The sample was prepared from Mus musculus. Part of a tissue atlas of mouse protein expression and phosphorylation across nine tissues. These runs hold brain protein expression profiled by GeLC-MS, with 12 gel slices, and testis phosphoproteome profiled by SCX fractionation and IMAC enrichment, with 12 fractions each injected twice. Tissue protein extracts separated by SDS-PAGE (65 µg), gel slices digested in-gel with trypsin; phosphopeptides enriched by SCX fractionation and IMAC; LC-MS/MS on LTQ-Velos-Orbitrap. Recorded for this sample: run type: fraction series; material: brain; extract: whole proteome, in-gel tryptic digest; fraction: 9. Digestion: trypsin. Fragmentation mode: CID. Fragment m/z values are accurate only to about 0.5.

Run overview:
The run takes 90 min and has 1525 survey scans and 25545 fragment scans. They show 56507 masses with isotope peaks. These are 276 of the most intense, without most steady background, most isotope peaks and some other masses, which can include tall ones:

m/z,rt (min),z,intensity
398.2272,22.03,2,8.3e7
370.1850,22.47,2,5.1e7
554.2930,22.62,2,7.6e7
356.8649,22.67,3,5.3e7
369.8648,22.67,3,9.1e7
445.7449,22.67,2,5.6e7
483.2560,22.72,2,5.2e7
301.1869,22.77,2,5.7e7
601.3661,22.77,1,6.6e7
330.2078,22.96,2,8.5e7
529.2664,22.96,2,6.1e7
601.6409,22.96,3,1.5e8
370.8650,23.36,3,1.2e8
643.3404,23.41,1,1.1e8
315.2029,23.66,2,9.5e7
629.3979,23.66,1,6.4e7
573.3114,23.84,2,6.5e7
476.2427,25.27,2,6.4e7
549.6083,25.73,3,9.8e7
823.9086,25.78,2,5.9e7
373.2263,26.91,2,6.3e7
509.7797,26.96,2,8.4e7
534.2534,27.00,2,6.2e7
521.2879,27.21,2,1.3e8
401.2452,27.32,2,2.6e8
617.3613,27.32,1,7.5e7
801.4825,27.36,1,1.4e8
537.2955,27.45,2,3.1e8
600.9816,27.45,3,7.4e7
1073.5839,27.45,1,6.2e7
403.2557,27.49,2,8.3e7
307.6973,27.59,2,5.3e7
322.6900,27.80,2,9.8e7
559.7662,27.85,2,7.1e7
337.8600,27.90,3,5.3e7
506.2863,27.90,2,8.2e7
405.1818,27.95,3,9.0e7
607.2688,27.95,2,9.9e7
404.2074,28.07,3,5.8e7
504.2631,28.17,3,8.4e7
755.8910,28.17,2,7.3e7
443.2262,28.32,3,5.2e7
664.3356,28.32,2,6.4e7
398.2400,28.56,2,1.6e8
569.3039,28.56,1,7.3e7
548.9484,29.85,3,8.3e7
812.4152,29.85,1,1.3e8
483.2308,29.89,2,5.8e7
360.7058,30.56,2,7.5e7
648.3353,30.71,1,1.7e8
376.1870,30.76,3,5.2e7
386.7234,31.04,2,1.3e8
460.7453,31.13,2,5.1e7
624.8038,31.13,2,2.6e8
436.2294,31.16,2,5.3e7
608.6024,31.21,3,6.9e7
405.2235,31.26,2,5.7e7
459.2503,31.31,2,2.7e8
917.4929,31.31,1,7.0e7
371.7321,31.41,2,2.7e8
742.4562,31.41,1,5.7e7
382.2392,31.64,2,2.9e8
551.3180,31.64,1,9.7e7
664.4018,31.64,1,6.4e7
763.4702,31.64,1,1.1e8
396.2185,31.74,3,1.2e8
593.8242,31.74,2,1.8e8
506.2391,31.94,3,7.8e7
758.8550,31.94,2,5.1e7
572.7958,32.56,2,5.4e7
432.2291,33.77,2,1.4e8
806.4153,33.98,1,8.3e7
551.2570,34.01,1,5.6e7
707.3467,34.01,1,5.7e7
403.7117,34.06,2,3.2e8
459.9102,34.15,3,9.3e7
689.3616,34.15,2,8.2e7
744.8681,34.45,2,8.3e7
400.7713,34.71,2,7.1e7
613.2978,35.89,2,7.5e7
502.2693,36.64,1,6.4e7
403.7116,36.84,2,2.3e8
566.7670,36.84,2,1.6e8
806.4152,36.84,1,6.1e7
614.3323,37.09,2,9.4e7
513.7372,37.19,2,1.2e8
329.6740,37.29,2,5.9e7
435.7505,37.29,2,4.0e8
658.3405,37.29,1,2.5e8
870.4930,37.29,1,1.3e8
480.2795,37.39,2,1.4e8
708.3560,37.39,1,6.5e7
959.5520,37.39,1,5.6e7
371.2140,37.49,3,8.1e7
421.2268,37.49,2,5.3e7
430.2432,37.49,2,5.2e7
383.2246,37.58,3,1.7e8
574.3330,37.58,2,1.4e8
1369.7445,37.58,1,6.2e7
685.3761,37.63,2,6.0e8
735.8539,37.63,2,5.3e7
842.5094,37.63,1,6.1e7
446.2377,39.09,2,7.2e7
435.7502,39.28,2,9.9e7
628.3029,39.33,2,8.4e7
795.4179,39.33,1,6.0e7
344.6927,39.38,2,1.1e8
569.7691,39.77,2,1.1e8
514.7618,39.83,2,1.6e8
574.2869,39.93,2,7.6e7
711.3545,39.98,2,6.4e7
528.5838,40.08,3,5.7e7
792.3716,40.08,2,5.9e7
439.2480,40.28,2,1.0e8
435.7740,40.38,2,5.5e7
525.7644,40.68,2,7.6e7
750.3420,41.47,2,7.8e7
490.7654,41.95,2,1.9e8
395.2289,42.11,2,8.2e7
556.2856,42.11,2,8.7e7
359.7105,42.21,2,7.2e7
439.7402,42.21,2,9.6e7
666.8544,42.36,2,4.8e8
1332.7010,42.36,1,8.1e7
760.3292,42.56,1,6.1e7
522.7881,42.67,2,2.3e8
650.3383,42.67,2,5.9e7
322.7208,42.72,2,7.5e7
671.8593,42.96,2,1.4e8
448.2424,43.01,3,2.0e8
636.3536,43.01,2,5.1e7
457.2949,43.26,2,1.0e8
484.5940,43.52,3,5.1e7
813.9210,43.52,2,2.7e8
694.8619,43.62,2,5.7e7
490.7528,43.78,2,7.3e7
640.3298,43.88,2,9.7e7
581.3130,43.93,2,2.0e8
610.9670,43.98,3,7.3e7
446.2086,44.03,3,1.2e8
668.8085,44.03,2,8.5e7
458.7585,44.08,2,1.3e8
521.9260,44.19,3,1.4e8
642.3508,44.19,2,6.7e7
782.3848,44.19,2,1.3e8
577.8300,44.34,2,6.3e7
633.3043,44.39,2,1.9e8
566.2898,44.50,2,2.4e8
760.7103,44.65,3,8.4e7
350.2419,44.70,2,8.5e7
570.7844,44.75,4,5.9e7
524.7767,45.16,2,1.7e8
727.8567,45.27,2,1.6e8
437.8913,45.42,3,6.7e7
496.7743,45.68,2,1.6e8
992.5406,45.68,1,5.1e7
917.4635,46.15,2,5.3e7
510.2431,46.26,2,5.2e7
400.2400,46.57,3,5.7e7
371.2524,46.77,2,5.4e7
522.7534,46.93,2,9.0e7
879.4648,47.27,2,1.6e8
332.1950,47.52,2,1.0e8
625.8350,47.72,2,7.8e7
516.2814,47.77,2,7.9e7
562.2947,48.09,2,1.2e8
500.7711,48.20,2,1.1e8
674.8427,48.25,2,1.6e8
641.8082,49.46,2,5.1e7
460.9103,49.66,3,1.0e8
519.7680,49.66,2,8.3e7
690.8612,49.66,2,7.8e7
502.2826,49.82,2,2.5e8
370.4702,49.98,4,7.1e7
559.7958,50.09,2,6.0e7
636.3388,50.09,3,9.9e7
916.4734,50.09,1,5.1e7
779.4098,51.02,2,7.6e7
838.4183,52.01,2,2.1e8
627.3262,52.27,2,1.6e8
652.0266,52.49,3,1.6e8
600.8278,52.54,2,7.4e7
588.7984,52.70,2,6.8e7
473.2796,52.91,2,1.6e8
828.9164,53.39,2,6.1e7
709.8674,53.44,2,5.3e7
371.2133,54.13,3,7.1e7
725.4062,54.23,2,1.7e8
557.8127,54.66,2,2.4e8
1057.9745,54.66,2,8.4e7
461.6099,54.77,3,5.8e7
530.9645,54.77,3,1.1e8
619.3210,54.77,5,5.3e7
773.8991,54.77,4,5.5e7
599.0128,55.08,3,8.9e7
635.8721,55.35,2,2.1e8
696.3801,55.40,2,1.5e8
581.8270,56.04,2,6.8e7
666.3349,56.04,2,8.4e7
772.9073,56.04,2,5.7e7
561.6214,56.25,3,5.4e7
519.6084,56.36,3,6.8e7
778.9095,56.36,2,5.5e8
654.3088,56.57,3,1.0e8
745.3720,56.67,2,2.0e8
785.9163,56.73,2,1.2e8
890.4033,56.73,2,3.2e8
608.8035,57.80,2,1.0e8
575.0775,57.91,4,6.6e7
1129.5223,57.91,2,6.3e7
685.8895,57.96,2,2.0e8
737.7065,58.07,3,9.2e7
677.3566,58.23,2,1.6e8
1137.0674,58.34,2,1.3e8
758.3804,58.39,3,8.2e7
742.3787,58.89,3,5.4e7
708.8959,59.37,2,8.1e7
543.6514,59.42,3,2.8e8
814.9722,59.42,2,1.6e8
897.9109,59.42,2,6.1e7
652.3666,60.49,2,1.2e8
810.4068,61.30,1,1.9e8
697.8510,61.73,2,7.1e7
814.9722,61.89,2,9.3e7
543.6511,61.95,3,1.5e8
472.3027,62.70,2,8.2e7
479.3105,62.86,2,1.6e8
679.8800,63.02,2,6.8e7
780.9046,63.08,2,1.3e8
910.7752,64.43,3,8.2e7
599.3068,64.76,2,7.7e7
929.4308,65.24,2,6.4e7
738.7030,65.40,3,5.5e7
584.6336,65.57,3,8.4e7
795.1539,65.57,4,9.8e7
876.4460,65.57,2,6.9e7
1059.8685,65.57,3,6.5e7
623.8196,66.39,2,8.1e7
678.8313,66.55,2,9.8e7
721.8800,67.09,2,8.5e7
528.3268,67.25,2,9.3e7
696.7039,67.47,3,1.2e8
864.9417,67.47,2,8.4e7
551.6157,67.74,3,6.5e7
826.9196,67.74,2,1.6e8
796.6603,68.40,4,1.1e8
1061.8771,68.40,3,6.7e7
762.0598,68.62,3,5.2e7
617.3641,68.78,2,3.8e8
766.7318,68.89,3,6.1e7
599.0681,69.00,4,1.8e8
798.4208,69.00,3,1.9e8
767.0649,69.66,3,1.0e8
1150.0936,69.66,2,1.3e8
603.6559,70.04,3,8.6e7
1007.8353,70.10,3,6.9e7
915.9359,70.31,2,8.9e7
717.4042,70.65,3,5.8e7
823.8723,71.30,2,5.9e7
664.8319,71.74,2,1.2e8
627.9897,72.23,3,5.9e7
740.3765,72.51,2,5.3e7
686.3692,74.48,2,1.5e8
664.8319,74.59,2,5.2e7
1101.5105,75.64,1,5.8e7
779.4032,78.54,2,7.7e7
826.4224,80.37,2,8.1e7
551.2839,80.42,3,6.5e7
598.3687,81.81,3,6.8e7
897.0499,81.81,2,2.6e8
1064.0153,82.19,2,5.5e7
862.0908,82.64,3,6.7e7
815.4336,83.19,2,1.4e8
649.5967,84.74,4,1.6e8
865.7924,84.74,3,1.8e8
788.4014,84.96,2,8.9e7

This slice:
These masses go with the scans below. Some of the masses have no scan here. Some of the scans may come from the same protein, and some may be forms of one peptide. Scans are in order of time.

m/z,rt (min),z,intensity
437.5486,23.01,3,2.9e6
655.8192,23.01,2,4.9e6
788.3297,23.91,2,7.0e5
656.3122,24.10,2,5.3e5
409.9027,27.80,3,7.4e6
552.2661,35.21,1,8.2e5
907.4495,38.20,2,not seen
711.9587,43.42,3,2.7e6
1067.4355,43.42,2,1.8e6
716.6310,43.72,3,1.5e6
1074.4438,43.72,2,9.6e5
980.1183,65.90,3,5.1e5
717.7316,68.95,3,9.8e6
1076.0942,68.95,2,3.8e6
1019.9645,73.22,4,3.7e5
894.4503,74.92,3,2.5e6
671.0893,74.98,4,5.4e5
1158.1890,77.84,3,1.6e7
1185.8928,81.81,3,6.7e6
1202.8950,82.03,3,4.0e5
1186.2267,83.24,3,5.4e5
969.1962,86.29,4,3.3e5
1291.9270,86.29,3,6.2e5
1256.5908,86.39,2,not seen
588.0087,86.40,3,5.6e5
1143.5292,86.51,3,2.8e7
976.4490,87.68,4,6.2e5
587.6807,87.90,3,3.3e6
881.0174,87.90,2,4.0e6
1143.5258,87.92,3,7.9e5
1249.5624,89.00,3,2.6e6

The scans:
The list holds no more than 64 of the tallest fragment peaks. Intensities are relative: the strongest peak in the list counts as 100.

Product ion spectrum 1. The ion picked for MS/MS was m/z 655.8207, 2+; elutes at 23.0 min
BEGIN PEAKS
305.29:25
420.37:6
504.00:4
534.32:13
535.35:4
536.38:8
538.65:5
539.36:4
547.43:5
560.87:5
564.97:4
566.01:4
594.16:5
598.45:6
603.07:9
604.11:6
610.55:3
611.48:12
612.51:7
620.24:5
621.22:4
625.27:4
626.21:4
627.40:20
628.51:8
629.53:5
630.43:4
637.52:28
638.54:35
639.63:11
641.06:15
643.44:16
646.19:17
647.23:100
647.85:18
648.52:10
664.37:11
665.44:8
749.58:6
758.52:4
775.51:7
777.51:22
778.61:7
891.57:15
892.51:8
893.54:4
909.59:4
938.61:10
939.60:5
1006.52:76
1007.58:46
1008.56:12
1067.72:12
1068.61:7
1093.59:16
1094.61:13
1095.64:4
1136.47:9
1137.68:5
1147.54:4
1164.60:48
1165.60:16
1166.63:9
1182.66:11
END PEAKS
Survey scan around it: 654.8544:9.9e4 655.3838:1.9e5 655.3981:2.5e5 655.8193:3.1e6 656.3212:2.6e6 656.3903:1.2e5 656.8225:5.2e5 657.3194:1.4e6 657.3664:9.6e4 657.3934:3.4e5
Candidate: SREYQLNDSAK
Certainty: near certain, 99%
Peak labels: y3 at 305.29, y4 at 420.37, y5 at 534.32, y5 isotope at 535.35, b4 at 536.38, prec-H2O++ at 647.23, b5 at 664.37, y7-NH3 at 758.52, y7 at 775.51, b6 at 777.51, b6 isotope at 778.61, b7 at 891.57, b7 isotope at 892.51, y8 at 938.61, y8 isotope at 939.60, b8 at 1006.52, b8 isotope at 1007.58, y9 at 1067.72, y9 isotope at 1068.61, b9 at 1093.59, b9 isotope at 1094.61, b10-NH3 at 1147.54, b10 at 1164.60, b10 isotope at 1165.60

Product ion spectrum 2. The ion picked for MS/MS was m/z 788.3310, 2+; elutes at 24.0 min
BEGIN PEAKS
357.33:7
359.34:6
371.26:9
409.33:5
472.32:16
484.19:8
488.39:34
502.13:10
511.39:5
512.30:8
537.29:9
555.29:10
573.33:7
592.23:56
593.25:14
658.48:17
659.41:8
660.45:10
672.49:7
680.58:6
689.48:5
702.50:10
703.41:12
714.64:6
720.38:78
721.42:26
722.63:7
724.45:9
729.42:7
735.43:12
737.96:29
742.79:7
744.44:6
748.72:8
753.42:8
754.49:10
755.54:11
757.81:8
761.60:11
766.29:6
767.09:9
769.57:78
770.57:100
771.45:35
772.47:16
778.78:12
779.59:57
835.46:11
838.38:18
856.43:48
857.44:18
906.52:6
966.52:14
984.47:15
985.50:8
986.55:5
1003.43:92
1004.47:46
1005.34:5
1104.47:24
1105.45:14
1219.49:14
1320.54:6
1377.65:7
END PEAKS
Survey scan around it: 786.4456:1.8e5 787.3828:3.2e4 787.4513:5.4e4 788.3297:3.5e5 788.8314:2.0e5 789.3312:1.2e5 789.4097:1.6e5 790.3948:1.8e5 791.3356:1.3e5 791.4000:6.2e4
Candidate: TPGTDTPADQPC(cam)C(cam)R
Certainty: near certain, 99%
Peak labels: b4 at 357.33, b5 at 472.32, b6-H2O at 555.29, b6 at 573.33, y4 at 592.23, y4 isotope at 593.25, y12++ at 689.48, y5 at 720.38, y5 isotope at 721.42, y13++ at 737.96, prec-H2O++ at 779.59, y6 at 835.46, b9-H2O at 838.38, b9 at 856.43, b9 isotope at 857.44, y7 at 906.52, b10-H2O at 966.52, b10 at 984.47, y8 at 1003.43, y8 isotope at 1004.47, y9 at 1104.47, y9 isotope at 1105.45, y10 at 1219.49, y11 at 1320.54, y12 at 1377.65

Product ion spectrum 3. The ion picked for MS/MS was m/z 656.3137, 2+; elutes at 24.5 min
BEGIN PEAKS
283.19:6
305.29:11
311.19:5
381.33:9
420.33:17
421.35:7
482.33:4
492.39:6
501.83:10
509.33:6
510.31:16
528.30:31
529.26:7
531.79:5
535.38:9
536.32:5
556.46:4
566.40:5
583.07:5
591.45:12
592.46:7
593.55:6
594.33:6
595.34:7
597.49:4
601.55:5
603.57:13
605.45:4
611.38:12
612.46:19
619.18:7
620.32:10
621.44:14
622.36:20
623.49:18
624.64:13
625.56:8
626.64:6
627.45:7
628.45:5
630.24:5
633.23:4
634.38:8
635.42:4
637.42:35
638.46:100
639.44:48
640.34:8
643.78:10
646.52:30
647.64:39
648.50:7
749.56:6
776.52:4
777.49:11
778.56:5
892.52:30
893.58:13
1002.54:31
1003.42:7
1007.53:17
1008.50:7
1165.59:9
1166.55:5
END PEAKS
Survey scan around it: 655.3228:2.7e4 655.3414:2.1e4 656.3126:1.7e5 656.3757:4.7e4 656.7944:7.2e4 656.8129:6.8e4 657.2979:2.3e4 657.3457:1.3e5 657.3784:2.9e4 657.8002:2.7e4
Compared with scan 1, the neutral mass is about 0.99 Da heavier. Recurring here: that scan's b4, b6, y3 and y4.
Candidate: SREYQLN(deam)DSAK
Certainty: very likely, 95%
Peak labels: y3 at 305.29, y4 at 420.33, y5 at 535.38, b4 at 536.32, prec-H2O++ at 647.64, a6 at 749.56, y7 at 776.52, b6 at 777.49, b6 isotope at 778.56, b7 at 892.52, b7 isotope at 893.58, b8 at 1007.53, b8 isotope at 1008.50, b10 at 1165.59, b10 isotope at 1166.55

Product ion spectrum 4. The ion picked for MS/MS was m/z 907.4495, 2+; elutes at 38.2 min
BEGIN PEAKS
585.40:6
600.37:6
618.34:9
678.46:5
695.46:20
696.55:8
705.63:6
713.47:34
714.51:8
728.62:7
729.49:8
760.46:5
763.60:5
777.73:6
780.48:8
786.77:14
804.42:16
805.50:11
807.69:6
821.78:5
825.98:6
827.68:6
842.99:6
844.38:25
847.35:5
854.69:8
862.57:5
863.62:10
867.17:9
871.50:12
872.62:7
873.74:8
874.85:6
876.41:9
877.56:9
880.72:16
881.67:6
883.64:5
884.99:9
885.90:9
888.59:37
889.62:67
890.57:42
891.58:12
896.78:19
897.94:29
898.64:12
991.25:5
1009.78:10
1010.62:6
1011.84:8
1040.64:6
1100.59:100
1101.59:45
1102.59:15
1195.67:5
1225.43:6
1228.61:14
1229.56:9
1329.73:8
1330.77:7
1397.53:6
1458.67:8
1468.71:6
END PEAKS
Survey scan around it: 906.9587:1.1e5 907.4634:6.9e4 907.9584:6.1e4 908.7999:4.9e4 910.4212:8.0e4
Candidate: AVAIETQPAQGESDAVAR as its M+1 isotope
Certainty: likely, 80%
Not ruled out: AVAIETQPAQ(deam)GESDAVAR [long shot, 5%]
Peak labels (first sequence): b6 at 585.40, y6-H2O at 600.37, y6 at 618.34, b7-H2O at 695.46, b7-H2O isotope at 696.55, b7 at 713.47, b7 isotope at 714.51, y7-H2O at 729.49, y8 at 804.42, y17++ at 871.50, prec-H2O++ at 897.94, y11 at 1100.59, y11 isotope at 1101.59, b12 at 1195.67, y12 at 1228.61, y12 isotope at 1229.56, y13 at 1329.73, y13 isotope at 1330.77, y14 at 1458.67, b15 at 1468.71

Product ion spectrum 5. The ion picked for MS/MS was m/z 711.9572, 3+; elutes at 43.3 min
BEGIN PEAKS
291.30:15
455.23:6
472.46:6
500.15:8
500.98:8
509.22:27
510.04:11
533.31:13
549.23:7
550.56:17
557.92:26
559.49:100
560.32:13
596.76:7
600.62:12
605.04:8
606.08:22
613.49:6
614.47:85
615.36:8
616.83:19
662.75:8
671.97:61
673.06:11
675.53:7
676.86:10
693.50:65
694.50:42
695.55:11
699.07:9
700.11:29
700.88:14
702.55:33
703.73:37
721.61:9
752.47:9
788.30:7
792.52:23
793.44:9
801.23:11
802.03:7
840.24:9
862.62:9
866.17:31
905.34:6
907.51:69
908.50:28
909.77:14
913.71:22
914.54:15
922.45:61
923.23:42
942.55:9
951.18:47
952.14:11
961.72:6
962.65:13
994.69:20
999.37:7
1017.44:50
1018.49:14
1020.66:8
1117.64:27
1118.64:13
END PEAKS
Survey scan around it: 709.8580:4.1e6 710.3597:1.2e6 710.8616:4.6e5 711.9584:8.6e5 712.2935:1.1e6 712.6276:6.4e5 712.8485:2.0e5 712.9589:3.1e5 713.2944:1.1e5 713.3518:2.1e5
Candidate: HTGC(cam)C(cam)GDNDPIDVC(cam)EIGSK
Certainty: near certain, 99%
Peak labels: y3 at 291.30, b9++ at 509.22, y5 at 533.31, y10-H2O++ at 550.56, b10++ at 557.92, y10++ at 559.49, b11++ at 614.47, y11++ at 616.83, b12-H2O++ at 662.75, b12++ at 671.97, y6-H2O at 675.53, y6 at 693.50, b13++ at 721.61, b7 at 788.30, y7 at 792.52, y7 isotope at 793.44, y15++ at 840.24, b15++ at 866.17, y8 at 907.51, y8 isotope at 908.50, b16-H2O++ at 913.71, b16++ at 922.45, b17++ at 951.18, b18++ at 994.69, b9-H2O at 999.37, b9 at 1017.44, b9 isotope at 1018.49, y9 at 1020.66, y10 at 1117.64, y10 isotope at 1118.64

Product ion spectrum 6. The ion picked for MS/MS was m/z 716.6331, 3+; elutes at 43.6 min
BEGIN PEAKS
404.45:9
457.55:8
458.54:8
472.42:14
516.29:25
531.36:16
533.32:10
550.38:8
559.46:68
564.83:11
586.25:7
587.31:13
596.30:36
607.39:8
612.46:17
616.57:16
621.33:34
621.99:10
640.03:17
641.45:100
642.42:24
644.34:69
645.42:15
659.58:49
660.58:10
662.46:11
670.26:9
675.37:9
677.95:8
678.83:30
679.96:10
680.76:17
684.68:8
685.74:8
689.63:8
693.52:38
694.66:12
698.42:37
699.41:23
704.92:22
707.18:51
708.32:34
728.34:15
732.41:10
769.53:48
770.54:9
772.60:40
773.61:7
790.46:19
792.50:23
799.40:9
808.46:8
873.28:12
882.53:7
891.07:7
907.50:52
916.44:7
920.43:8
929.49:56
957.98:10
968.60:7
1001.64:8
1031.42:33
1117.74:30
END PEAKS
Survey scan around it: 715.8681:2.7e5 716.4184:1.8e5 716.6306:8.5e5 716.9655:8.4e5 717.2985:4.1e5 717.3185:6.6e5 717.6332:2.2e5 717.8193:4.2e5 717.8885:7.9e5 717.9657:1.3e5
Candidate: unidentified

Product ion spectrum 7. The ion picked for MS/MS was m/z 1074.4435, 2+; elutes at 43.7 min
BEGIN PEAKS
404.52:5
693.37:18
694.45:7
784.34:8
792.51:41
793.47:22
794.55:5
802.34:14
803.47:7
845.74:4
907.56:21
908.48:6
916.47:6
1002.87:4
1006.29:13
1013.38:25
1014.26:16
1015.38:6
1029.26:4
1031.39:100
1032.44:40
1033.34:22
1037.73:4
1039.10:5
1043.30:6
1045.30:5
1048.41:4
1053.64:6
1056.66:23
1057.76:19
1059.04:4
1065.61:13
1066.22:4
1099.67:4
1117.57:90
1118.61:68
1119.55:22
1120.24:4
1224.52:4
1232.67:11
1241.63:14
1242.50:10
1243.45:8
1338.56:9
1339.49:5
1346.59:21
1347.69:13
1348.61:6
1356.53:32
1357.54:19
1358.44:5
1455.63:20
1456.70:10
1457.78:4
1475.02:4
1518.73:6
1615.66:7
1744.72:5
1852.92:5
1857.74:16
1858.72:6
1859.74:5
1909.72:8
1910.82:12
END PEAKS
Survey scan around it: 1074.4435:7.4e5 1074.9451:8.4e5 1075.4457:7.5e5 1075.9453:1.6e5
Compared with scan 5, the neutral mass is about 14.02 Da heavier. The peaks in common include scan 5's y6, y7, y8 and y10. Shifted by that mass: scan 5's b7 to 802.34, b9 to 1031.39.
Candidate: HTGC(cam)C(pam)GDNDPIDVC(cam)EIGSK
Certainty: very likely, 90%
Peak labels: y6 at 693.37, y6 isotope at 694.45, b7-H2O at 784.34, y7 at 792.51, y7 isotope at 793.47, b7 at 802.34, b7 isotope at 803.47, y8 at 907.56, y8 isotope at 908.48, b8 at 916.47, y18++ at 1006.29, b9-H2O at 1013.38, b9-H2O isotope at 1014.26, b9 at 1031.39, b9 isotope at 1032.44, prec-H2O++ at 1065.61, y10-H2O at 1099.67, y10 at 1117.57, y10 isotope at 1118.61, b11-NH3 at 1224.52, y11 at 1232.67, b11 at 1241.63, b11 isotope at 1242.50, b12-H2O at 1338.56, y12 at 1346.59, y12 isotope at 1347.69, b12 at 1356.53, b12 isotope at 1357.54, b13 at 1455.63, b13 isotope at 1456.70, y14 at 1518.73, b14 at 1615.66, b15 at 1744.72, y16 at 1852.92, b16 at 1857.74, b16 isotope at 1858.72, y17 at 1909.72, y17 isotope at 1910.82

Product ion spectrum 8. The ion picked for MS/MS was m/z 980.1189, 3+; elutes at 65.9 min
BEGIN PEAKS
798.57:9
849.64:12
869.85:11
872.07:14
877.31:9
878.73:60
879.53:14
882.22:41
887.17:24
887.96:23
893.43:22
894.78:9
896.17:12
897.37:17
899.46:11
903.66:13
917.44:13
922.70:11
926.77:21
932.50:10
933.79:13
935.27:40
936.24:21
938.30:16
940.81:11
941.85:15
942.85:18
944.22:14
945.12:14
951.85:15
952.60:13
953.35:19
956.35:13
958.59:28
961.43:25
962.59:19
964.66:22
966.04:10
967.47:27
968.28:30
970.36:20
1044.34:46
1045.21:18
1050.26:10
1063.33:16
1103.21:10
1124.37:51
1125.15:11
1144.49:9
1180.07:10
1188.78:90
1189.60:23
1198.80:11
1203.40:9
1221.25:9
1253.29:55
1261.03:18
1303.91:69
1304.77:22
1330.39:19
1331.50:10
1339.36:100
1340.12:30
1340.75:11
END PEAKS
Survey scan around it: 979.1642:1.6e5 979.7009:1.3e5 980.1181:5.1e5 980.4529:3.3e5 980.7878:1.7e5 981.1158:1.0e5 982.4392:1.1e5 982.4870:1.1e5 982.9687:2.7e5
Candidate: LFATEEC(cam)FAIC(cam)NQALQM(ox)HGGYGYLK as its M+1 isotope
Certainty: toss-up, 55%
Not ruled out: LFATEEC(cam)FAIC(cam)N(deam)QALQM(ox)HGGYGYLK [long shot, 20%]; LFATEEC(cam)FAIC(cam)NQALQ(deam)M(ox)HGGYGYLK [long shot, 5%]; LFATEEC(cam)FAIC(cam)NQ(deam)ALQM(ox)HGGYGYLK [long shot, 5%]
Deamidation and a 13C precursor both add about 1 Da.
Peak labels (first sequence): y14++ at 798.57, y15++ at 878.73, y16++ at 935.27, y18++ at 1044.34, y19++ at 1124.37, y20++ at 1188.78, y21++ at 1253.29, y22++ at 1303.91, y23++ at 1339.36

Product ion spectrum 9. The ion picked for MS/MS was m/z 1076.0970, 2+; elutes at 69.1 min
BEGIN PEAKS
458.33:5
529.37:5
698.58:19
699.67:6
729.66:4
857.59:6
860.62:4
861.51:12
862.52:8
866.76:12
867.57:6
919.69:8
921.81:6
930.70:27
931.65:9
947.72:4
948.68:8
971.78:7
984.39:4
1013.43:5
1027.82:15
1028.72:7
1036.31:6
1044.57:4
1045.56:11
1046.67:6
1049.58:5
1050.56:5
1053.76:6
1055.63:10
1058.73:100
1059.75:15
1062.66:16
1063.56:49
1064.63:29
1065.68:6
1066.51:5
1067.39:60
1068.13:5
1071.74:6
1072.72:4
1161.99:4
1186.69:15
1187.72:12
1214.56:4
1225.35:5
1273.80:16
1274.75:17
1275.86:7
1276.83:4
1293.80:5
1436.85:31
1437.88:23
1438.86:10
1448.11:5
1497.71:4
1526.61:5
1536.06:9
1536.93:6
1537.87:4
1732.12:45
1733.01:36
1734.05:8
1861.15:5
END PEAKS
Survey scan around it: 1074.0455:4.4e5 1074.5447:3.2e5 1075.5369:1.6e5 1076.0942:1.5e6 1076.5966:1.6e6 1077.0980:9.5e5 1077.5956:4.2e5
Candidate: QYKPVVYSNTIQ(deam)SLAAIVR
Certainty: very likely, 85%
Not ruled out: QYKPVVYSN(deam)TIQSLAAIVR [long shot, 10%]
Localization is not certain.
Peak labels (first sequence): y4 at 458.33, y5 at 529.37, b6-NH3 at 698.58, b6-NH3 isotope at 699.67, y7 at 729.66, b7-H2O at 860.62, b7-NH3 at 861.51, b7-NH3 isotope at 862.52, y16++ at 866.76, y17++ or b17-H2O++ at 930.70, b8-H2O at 947.72, b8-NH3 at 948.68, y9 at 971.78, y10-NH3 at 1055.63, b9-NH3 at 1062.66, prec-H2O++ at 1067.39, y11 at 1186.69, y11 isotope at 1187.72, y12 at 1273.80, b11 at 1293.80, y13 at 1436.85, y13 isotope at 1437.88, y14 at 1536.06, y14 isotope at 1536.93, y16 at 1732.12, y16 isotope at 1733.01, b17-NH3 at 1861.15

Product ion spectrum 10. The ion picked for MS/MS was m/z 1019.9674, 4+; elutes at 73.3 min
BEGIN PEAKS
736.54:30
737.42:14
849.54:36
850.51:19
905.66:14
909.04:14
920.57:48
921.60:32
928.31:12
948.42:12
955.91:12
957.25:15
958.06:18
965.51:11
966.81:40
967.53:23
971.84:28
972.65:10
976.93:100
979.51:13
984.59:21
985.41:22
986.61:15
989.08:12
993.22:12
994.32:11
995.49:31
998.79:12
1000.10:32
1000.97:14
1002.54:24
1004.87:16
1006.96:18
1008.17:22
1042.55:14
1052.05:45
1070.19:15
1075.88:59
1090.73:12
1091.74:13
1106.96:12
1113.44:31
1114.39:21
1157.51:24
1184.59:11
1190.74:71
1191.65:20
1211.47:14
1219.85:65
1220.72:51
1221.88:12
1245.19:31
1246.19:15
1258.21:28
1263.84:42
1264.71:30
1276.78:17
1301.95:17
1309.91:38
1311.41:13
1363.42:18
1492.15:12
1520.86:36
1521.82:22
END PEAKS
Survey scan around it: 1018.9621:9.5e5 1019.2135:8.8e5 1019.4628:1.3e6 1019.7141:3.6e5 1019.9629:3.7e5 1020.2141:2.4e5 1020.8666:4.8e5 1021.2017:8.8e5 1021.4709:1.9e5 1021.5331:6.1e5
Candidate: no confident match

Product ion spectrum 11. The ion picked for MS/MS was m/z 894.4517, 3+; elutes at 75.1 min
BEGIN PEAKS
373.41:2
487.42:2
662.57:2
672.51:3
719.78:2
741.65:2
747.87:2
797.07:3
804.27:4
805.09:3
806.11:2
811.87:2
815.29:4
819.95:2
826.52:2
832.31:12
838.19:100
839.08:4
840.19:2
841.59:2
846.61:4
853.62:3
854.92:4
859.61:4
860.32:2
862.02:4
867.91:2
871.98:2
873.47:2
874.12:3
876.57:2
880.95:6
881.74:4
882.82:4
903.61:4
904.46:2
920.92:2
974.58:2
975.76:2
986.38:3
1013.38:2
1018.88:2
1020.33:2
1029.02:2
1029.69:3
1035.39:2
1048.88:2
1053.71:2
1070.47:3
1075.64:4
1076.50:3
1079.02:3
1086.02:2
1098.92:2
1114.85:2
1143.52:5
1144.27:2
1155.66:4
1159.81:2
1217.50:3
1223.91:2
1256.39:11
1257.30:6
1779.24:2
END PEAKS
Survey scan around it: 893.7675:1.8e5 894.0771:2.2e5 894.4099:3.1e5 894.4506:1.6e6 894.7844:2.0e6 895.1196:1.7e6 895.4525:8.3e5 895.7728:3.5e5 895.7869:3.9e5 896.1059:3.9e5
Candidate: VAPEEVSEVIFGHVLTAGC(pam)GQNPTR
Certainty: very likely, 85%
Peak labels: y3 at 373.41, y4 at 487.42, y6 at 672.51, b14++ at 747.87, b15++ at 804.27, y15++ at 815.29, y23+++ at 838.19, b8 at 841.59, y7 at 846.61, b16++ at 854.92, y8 at 903.61, y8 isotope at 904.46, y9 at 974.58, b10 at 1053.71, y10 at 1075.64, y10 isotope at 1076.50, y20++ at 1079.02, y21++ at 1143.52, y23++ at 1256.39

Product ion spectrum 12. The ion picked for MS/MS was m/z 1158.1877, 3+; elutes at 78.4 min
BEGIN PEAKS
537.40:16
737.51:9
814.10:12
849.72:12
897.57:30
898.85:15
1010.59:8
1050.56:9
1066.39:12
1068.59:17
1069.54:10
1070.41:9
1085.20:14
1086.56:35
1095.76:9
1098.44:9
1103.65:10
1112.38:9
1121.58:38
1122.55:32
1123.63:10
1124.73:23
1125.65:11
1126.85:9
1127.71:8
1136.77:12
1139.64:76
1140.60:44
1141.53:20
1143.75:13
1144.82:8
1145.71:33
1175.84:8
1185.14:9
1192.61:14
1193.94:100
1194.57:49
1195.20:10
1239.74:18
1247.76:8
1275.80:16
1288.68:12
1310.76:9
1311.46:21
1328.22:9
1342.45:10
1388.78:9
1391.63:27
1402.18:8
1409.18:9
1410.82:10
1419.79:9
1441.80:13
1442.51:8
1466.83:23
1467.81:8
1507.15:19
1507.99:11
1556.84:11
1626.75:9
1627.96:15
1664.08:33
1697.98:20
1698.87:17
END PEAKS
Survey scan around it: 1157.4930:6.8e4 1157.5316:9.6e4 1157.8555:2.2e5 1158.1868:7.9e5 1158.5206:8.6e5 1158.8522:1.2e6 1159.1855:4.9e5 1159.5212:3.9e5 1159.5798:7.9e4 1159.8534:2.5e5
Candidate: SSWVMTC(cam)AYAPSGN(deam)YVAC(cam)GGLDNIC(cam)SIYNLK
Certainty: likely, 80%
Not ruled out: SSWVMTC(cam)AYAPSGNYVAC(cam)GGLDN(deam)IC(cam)SIYNLK [long shot, 5%]
Localization is not certain.
Peak labels (first sequence): y4 at 537.40, y6 at 737.51, y14++ at 814.10, y15++ at 849.72, y7 at 897.57, y8 at 1010.59, b9-H2O at 1068.59, b9-H2O isotope at 1069.54, b9 at 1086.56, y9 at 1124.73, y9 isotope at 1125.65, b10-H2O at 1139.64, b10-H2O isotope at 1140.60, y22++ at 1193.94, y10 at 1239.74, y23++ at 1275.80, b24++ at 1288.68, y24++ at 1311.46, y26++ at 1441.80, y13 at 1466.83, y13 isotope at 1467.81, y27++ at 1507.15, y28++ at 1556.84, y14 at 1626.75, b30++ at 1664.08, y15 at 1697.98, y15 isotope at 1698.87

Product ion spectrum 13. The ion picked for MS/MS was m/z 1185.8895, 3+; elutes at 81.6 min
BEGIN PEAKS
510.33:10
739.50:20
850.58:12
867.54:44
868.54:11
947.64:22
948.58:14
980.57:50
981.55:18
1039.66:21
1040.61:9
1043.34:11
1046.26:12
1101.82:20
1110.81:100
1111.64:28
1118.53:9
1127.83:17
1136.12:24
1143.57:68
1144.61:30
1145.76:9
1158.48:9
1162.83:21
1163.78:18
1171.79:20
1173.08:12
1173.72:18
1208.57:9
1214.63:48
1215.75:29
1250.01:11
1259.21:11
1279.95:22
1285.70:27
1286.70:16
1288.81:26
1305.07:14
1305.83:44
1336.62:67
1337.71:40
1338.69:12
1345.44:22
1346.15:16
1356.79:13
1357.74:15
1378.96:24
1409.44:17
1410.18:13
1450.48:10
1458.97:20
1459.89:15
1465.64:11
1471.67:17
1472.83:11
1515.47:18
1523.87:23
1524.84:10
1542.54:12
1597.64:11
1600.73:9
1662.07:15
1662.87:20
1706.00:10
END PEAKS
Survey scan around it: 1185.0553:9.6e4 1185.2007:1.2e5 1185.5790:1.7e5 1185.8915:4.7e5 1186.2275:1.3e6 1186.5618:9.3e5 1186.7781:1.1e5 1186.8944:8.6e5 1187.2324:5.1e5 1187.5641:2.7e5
Candidate: KSPLTIC(cam)FPEYPGSNTYEDAAAYIQTQFESK
Certainty: near certain, 99%
Peak labels: y4 at 510.33, y6 at 739.50, y7 at 867.54, y7 isotope at 868.54, b8 at 947.64, b8 isotope at 948.58, y8 at 980.57, y8 isotope at 981.55, b18++ at 1043.34, y20++ at 1110.81, b20++ at 1136.12, y9 at 1143.57, y9 isotope at 1144.61, b21-H2O++ at 1162.83, b21++ at 1171.79, b10 at 1173.72, y10 at 1214.63, y10 isotope at 1215.75, y11 at 1285.70, y11 isotope at 1286.70, b23++ at 1288.81, y23++ at 1305.07, b11 at 1336.62, b11 isotope at 1337.71, b24++ at 1345.44, y12 at 1356.79, y24++ at 1378.96, b25++ at 1409.44, y25++ at 1458.97, y13 at 1471.67, b27++ at 1523.87, b28++ at 1597.64, y14 at 1600.73, b29++ or y29-H2O++ at 1662.07

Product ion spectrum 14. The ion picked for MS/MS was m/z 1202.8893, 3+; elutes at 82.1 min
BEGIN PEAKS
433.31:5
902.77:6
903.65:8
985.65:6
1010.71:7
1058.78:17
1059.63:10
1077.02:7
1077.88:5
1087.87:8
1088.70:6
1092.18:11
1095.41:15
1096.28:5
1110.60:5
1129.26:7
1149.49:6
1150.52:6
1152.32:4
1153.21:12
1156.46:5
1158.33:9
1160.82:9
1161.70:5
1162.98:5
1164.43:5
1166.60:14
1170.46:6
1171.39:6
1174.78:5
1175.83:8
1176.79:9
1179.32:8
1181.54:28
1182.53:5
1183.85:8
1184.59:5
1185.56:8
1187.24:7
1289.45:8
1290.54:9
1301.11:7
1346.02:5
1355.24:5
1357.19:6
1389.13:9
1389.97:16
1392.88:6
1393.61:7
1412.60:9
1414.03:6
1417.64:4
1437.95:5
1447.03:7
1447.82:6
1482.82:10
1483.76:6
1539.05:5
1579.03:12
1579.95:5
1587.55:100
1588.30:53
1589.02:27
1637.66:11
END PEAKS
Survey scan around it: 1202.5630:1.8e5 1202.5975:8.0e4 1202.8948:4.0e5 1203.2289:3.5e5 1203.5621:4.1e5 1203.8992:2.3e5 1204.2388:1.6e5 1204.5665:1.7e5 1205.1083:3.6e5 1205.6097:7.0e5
Candidate: M(ox)GEVPLADSILC(cam)DGLTDAFHNYHMGITAEN(deam)VAK
Certainty: long shot, 25%
Not ruled out: M(ox)GEVPLADSILC(cam)DGLTDAFHN(deam)YHMGITAENVAK [long shot, 20%]
Localization is not certain.
Peak labels (first sequence): b4 at 433.31, y9 at 903.65, y18++ at 1010.71, y30+++ at 1092.18, y20++ at 1095.41, y21++ at 1153.21, y25++ at 1389.97, b13 at 1417.64, y27++ at 1482.82, y29-H2O++ or b29-H2O++ at 1579.03, y29++ or b15 at 1587.55, y30++ at 1637.66

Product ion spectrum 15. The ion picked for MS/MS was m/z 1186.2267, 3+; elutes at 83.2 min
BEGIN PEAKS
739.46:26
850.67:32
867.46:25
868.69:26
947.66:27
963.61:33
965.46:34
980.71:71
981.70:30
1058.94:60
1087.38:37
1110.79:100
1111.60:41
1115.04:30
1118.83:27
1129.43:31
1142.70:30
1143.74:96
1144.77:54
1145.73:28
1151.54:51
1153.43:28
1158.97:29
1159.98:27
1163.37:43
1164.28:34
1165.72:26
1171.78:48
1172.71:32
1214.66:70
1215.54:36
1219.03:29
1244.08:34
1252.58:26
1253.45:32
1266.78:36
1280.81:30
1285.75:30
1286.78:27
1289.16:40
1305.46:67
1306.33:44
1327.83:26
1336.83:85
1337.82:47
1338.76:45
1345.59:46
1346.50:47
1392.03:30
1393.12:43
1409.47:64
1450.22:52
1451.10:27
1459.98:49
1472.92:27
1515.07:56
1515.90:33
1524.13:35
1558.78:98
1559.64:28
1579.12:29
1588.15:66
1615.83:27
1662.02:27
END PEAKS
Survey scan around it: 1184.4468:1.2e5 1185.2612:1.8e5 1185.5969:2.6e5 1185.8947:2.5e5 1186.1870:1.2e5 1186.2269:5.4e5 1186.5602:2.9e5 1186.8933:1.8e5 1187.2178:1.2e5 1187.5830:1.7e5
Compared with scan 13, this peptide measures about 1.01 Da heavier. Shared peaks include scan 13's b11, b23++, y6, y7, y8, y9, y10 and y11.
Candidate: KSPLTIC(cam)FPEYPGSN(deam)TYEDAAAYIQTQFESK
Certainty: likely, 70%
Not ruled out: KSPLTIC(cam)FPEYPGSNTYEDAAAYIQTQFESK as its M+1 isotope [long shot, 10%]
Peak labels (first sequence): y6 at 739.46, y7 at 867.46, b8 at 947.66, y8 at 980.71, y8 isotope at 981.70, y9 at 1143.74, y9 isotope at 1144.77, y10 at 1214.66, y10 isotope at 1215.54, y11 at 1285.75, y11 isotope at 1286.78, b23++ at 1289.16, b11 at 1336.83, b11 isotope at 1337.82, b13-H2O at 1472.92

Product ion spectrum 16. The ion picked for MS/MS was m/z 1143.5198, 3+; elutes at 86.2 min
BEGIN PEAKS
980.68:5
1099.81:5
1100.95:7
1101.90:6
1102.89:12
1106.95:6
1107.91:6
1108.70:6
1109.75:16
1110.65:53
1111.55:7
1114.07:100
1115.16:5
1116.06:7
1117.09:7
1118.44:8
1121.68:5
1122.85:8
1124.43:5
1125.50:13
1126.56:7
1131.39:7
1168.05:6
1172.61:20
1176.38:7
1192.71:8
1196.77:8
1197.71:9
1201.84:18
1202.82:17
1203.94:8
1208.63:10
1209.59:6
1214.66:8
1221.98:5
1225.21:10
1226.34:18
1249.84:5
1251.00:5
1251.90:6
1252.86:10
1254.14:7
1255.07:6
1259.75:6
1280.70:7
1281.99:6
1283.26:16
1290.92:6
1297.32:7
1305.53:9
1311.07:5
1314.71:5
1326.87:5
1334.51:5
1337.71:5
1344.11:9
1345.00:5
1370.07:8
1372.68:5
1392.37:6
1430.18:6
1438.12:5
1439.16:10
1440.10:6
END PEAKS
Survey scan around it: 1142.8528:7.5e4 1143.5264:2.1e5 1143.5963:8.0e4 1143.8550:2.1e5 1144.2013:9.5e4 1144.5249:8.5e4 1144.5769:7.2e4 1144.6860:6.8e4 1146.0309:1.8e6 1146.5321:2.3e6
Candidate: none found

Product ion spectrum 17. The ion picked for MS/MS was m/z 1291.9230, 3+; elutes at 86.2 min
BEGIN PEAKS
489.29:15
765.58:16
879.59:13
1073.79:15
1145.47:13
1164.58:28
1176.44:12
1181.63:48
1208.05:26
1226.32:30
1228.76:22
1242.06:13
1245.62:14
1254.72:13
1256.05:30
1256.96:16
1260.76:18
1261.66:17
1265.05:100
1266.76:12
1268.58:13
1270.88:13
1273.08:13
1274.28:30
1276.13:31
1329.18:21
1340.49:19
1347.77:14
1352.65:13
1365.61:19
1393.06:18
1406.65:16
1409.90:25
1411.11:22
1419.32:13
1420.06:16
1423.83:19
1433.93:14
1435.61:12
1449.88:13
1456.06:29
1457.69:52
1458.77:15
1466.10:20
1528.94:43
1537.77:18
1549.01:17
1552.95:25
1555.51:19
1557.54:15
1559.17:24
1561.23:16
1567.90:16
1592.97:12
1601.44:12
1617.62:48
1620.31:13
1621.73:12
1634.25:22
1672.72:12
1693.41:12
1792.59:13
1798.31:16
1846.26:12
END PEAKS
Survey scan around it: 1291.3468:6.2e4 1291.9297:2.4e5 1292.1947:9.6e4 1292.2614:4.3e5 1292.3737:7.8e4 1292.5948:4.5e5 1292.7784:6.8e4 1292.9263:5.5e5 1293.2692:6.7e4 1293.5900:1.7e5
Candidate: KSPLTIC(cam)YPEYAGSNTYEEAAAYIQC(cam)QFEDLNK
Certainty: very likely, 90%
Peak labels: y4 at 489.29, y6 at 765.58, y9-NH3 or b21-H2O++ at 1164.58, y9 at 1181.63, y21++ at 1226.32, b11 at 1352.65, b12 at 1423.83, y25++ at 1456.06, y11 at 1457.69, y11 isotope at 1458.77, y12 at 1528.94, y26++ at 1537.77, b27++ at 1555.51, b14 at 1567.90, y27++ at 1617.62, b29++ at 1693.41

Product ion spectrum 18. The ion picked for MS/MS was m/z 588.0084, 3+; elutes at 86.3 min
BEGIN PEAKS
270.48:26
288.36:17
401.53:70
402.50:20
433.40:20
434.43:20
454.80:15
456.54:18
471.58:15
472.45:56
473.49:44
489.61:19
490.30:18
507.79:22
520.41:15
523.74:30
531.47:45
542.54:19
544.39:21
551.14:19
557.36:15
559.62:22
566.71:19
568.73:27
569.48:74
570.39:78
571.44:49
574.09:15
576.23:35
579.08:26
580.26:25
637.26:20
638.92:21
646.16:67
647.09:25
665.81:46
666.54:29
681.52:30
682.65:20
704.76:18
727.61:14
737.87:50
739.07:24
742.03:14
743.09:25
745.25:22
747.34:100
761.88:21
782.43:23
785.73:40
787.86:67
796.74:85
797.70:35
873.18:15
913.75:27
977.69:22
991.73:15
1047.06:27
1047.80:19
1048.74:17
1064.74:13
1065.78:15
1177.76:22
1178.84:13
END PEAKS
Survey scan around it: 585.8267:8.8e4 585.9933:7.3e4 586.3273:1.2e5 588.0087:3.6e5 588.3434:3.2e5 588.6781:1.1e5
Candidate: AVVYSN(deam)TIQSIIAIIR
Certainty: likely, 80%
Not ruled out: AVVYSNTIQ(deam)SIIAIIR [long shot, 15%]
Localization is not certain.
Peak labels (first sequence): y2 at 288.36, y3 at 401.53, y3 isotope at 402.50, b4 at 433.40, y4 at 472.45, b9++ at 489.61, b5 at 520.41, b12-H2O++ at 637.26, b12++ at 646.16, y12++ at 665.81, b13++ at 681.52, y13++ at 747.34, y7 at 785.73, y14++ at 796.74, y8 at 913.75, b9 at 977.69, b10 at 1064.74, b11 at 1177.76, b11 isotope at 1178.84

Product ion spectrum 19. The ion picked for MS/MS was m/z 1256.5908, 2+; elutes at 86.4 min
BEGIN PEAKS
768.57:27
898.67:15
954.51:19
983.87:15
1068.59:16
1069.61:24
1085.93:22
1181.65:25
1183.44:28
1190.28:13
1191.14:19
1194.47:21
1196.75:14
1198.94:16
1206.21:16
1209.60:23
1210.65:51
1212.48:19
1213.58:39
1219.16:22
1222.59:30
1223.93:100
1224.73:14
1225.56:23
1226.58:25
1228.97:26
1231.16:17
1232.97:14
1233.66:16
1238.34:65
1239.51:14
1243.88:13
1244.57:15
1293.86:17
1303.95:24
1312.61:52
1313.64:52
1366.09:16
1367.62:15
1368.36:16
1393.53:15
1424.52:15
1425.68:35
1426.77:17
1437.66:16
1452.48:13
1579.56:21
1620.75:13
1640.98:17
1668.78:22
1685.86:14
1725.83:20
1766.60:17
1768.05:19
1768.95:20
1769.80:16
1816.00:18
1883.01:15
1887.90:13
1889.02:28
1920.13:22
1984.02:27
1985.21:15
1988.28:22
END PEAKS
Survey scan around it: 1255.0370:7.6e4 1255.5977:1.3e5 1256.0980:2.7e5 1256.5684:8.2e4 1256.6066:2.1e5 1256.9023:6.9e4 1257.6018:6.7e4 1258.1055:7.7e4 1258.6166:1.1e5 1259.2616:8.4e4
Candidate: EGDIITLTNQIDEN(deam)WYEGMLR as its M+1 isotope
Certainty: long shot, 35%
Not ruled out: EGDIITLTN(deam)QIDENWYEGMLR as its M+1 isotope [long shot, 35%]; EGDIITLTNQ(deam)IDENWYEGMLR as its M+1 isotope [long shot, 15%]
Peak labels (first sequence): y6 at 768.57, y7 at 954.51, b10-NH3 at 1068.59, y8 at 1069.61, b11-NH3 or y9-NH3 at 1181.65, y10 at 1313.64, b13-NH3 at 1425.68, y13 at 1668.78, b15-H2O at 1725.83, y15 at 1883.01, b16-H2O at 1889.02, y16 at 1984.02, y16 isotope at 1985.21

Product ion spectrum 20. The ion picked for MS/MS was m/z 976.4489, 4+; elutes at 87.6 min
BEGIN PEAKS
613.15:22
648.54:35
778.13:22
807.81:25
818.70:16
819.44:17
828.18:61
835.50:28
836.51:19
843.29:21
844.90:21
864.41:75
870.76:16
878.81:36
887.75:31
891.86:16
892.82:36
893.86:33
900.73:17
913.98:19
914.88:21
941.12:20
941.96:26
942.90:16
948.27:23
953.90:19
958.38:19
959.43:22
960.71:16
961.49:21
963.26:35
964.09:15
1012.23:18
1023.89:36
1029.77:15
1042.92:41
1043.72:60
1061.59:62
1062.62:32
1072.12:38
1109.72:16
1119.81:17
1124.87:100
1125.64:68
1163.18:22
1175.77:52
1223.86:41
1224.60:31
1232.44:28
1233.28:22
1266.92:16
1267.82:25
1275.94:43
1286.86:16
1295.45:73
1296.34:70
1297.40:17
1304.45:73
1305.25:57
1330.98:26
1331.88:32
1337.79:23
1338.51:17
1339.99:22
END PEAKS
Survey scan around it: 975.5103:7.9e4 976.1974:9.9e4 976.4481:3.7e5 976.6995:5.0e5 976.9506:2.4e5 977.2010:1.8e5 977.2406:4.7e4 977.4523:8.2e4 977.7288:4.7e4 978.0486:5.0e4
Candidate: SPLTIC(cam)YPEYAGSNTYEEAAAYIQC(cam)QFEDLN(deam)KR
Certainty: toss-up, 45%
Not ruled out: SPLTIC(cam)YPEYAGSNTYEEAAAYIQC(cam)Q(deam)FEDLNKR [long shot, 15%]; SPLTIC(cam)YPEYAGSNTYEEAAAYIQ(deam)C(cam)QFEDLNKR [long shot, 15%]; SPLTIC(cam)YPEYAGSNTYEEAAAYIQC(cam)QFEDLNKR as its M+1 isotope [long shot, 10%]
Deamidation and a 13C precursor both add about 1 Da.
Peak labels (first sequence): b7 at 835.50, b7 isotope at 836.51, y26+++ at 1023.89, y17++ at 1043.72, b9 at 1061.59, b9 isotope at 1062.62, b20++ at 1109.72, y18++ at 1124.87, y19++ at 1175.77, b10 at 1224.60, y20++ at 1232.44, y21++ at 1275.94, b11 at 1295.45, b11 isotope at 1296.34, y22++ at 1304.45, y10 at 1338.51, y23++ at 1339.99

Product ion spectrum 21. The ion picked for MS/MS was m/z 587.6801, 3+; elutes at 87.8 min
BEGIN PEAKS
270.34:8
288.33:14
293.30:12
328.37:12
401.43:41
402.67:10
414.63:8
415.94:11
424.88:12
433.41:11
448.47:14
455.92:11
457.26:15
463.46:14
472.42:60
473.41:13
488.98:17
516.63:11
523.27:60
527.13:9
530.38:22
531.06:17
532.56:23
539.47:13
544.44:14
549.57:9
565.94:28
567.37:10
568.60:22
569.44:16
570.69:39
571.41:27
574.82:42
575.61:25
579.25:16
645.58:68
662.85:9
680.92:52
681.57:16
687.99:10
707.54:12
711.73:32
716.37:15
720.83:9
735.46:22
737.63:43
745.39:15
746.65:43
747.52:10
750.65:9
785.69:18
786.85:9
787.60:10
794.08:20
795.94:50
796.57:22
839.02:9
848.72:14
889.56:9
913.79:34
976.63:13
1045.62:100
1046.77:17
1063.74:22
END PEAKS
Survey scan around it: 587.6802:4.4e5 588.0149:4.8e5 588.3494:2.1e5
Candidate: AVVYSNTIQSIIAIIR
Certainty: near certain, 99%
Peak labels: b3 at 270.34, y2 at 288.33, y5++ at 293.30, y3 at 401.43, b8++ at 424.88, b4 at 433.41, y4 at 472.42, y4 isotope at 473.41, b9++ at 488.98, b10++ at 532.56, b12++ at 645.58, b13++ at 680.92, a7 at 707.54, b7 at 735.46, b14++ at 737.63, y13++ at 746.65, y7 at 785.69, y7 isotope at 786.85, b15++ at 794.08, y14++ at 795.94, y8 at 913.79, b9 at 976.63, b10-H2O at 1045.62, b10-H2O isotope at 1046.77, b10 at 1063.74

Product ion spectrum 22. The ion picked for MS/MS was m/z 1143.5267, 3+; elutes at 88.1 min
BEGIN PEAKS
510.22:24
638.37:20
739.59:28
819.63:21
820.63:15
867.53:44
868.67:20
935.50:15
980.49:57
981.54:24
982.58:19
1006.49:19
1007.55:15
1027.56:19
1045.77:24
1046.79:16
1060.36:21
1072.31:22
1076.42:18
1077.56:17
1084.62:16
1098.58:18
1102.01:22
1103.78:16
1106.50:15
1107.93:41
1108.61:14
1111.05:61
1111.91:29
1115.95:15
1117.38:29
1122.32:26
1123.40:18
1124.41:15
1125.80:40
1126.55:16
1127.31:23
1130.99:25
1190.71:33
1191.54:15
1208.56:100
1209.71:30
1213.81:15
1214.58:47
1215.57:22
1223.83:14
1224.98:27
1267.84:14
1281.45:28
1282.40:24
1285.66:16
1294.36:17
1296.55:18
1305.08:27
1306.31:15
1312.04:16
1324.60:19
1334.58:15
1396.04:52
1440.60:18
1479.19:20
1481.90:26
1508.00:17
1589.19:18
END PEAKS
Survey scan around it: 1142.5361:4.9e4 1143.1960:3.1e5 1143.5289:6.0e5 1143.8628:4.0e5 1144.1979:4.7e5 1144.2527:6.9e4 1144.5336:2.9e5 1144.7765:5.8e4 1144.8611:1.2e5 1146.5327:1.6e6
Compared with scan 13, the neutral mass is about 127.09 Da lighter. Recurring here: that scan's y4, y7, y8, y10, y11 and y20++. Shifted by that mass, divided by the ion's charge: scan 13's b21++ to 1107.93 (b20++ here), b23++ to 1224.98 (b22++ here).
Candidate: SPLTIC(cam)FPEYPGSN(deam)TYEDAAAYIQTQFESK
Certainty: likely, 80%
Peak labels: y4 at 510.22, y5 at 638.37, y7 at 867.53, y7 isotope at 868.67, y8 at 980.49, y8 isotope at 981.54, b20++ at 1107.93, y20++ at 1111.05, b10 at 1208.56, b10 isotope at 1209.71, y10 at 1214.58, y10 isotope at 1215.57, b22++ at 1224.98, y11 at 1285.66, b25++ at 1396.04, b28-H2O++ at 1589.19

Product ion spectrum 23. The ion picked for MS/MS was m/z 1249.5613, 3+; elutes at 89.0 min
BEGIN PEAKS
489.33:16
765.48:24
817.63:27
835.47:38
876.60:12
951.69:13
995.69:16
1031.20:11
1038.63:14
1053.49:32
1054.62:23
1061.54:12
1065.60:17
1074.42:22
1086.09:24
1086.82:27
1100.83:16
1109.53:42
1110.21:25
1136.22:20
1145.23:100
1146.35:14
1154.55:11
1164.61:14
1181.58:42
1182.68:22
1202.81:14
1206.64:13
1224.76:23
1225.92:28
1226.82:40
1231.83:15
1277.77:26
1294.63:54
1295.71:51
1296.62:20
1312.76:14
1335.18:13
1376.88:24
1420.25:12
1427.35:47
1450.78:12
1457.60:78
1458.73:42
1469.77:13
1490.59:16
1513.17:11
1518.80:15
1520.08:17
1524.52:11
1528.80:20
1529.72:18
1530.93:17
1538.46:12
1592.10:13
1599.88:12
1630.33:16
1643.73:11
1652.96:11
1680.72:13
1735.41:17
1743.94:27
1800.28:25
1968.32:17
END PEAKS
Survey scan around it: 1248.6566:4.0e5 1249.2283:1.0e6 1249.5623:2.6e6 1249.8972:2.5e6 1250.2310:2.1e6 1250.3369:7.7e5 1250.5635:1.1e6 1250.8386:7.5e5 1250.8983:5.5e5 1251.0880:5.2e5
Candidate: SPLTIC(cam)YPEYAGSNTYEEAAAYIQC(cam)QFEDLNK as its M+1 isotope
Certainty: likely, 80%
Not ruled out: SPLTIC(cam)YPEYAGSN(deam)TYEEAAAYIQC(cam)QFEDLNK [long shot, 10%]
Peak labels (first sequence): y4 at 489.33, y6 at 765.48, b7 at 835.47, b18++ at 1038.63, y8 at 1053.49, y8 isotope at 1054.62, b9 at 1061.54, b19++ at 1074.42, b20++ at 1109.53, b21-H2O++ at 1136.22, b21++ at 1145.23, y9-NH3 at 1164.61, y9 at 1181.58, y9 isotope at 1182.68, b10-H2O at 1206.64, b10 at 1224.76, b22++ at 1226.82, y10 at 1294.63, b25++ at 1427.35, y11 at 1457.60, y11 isotope at 1458.73, y12 at 1528.80, y12 isotope at 1529.72, y13 at 1599.88, b31++ at 1800.28

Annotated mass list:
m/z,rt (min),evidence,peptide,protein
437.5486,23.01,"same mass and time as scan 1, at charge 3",SREYQLNDSAK,Gnao1
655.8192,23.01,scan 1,SREYQLNDSAK,Gnao1
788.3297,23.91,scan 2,TPGTDTPADQPC(cam)C(cam)R,Sh3gl3
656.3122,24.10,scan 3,SREYQLN(deam)DSAK,Gnao1
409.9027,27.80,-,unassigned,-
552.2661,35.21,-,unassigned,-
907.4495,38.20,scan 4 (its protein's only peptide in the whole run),AVAIETQPAQGESDAVAR as its M+1 isotope (modification uncertain),Map6 (rests on one peptide)
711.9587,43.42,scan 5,HTGC(cam)C(cam)GDNDPIDVC(cam)EIGSK,Ppa1
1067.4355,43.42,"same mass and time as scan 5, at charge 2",HTGC(cam)C(cam)GDNDPIDVC(cam)EIGSK,Ppa1
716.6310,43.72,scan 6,unassigned,-
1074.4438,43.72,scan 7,HTGC(cam)C(pam)GDNDPIDVC(cam)EIGSK,Ppa1
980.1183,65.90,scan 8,LFATEEC(cam)FAIC(cam)NQALQM(ox)HGGYGYLK as its M+1 isotope (uncertain),Acad8
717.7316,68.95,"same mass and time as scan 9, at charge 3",QYKPVVYSNTIQ(deam)SLAAIVR (site uncertain),Gnao1
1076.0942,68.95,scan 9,QYKPVVYSNTIQ(deam)SLAAIVR (site uncertain),Gnao1
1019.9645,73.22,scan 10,unassigned,-
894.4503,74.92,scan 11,VAPEEVSEVIFGHVLTAGC(pam)GQNPTR,Acat2
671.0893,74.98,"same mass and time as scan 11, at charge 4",VAPEEVSEVIFGHVLTAGC(pam)GQNPTR,Acat2
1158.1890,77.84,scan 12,SSWVMTC(cam)AYAPSGN(deam)YVAC(cam)GGLDNIC(cam)SIYNLK (site uncertain),Gnb1 (or a close relative)
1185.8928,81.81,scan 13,KSPLTIC(cam)FPEYPGSNTYEDAAAYIQTQFESK,Gnao1
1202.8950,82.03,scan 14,M(ox)GEVPLADSILC(cam)DGLTDAFHNYHMGITAEN(deam)VAK (only a guess),"Acat2, if the peptide is right"
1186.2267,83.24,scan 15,KSPLTIC(cam)FPEYPGSN(deam)TYEDAAAYIQTQFESK (uncertain),"Gnao1, if the peptide is right"
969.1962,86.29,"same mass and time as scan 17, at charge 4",KSPLTIC(cam)YPEYAGSNTYEEAAAYIQC(cam)QFEDLNK,Gnai1
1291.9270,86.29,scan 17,KSPLTIC(cam)YPEYAGSNTYEEAAAYIQC(cam)QFEDLNK,Gnai1
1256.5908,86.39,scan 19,EGDIITLTNQIDEN(deam)WYEGMLR as its M+1 isotope (uncertain),Sh3gl3
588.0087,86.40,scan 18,AVVYSN(deam)TIQSIIAIIR (site uncertain),Gnai1
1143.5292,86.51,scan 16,unassigned,-
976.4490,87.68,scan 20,SPLTIC(cam)YPEYAGSNTYEEAAAYIQC(cam)QFEDLN(deam)KR (uncertain),Gnai1
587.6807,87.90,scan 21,AVVYSNTIQSIIAIIR,Gnai1
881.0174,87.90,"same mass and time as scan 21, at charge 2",AVVYSNTIQSIIAIIR,Gnai1
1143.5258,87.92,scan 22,SPLTIC(cam)FPEYPGSN(deam)TYEDAAAYIQTQFESK (uncertain),"Gnao1, if the peptide is right"
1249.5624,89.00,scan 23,SPLTIC(cam)YPEYAGSNTYEEAAAYIQC(cam)QFEDLNK as its M+1 isotope (modification uncertain),Gnai1

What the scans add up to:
- Scans 1, 3, 9 and 13: 3 peptides of Guanine nucleotide-binding protein G(o) subunit alpha (Gnao1, P18872). These scans cover residues 68-86, 144-154 and 281-311 of its 354 residues. Scans 15 and 22 may belong here too.
- Scans 2 and 19: 2 peptides of Endophilin-A3 (Sh3gl3, Q62421). These scans cover residues 278-291 and 308-328 of its 347 residues.
- Scans 17, 18, 20, 21 and 23: 4 peptides of Guanine nucleotide-binding protein G(i) subunit alpha-1 (Gnai1, B2RSH2). These scans cover residues 71-86 and 280-313 of its 354 residues.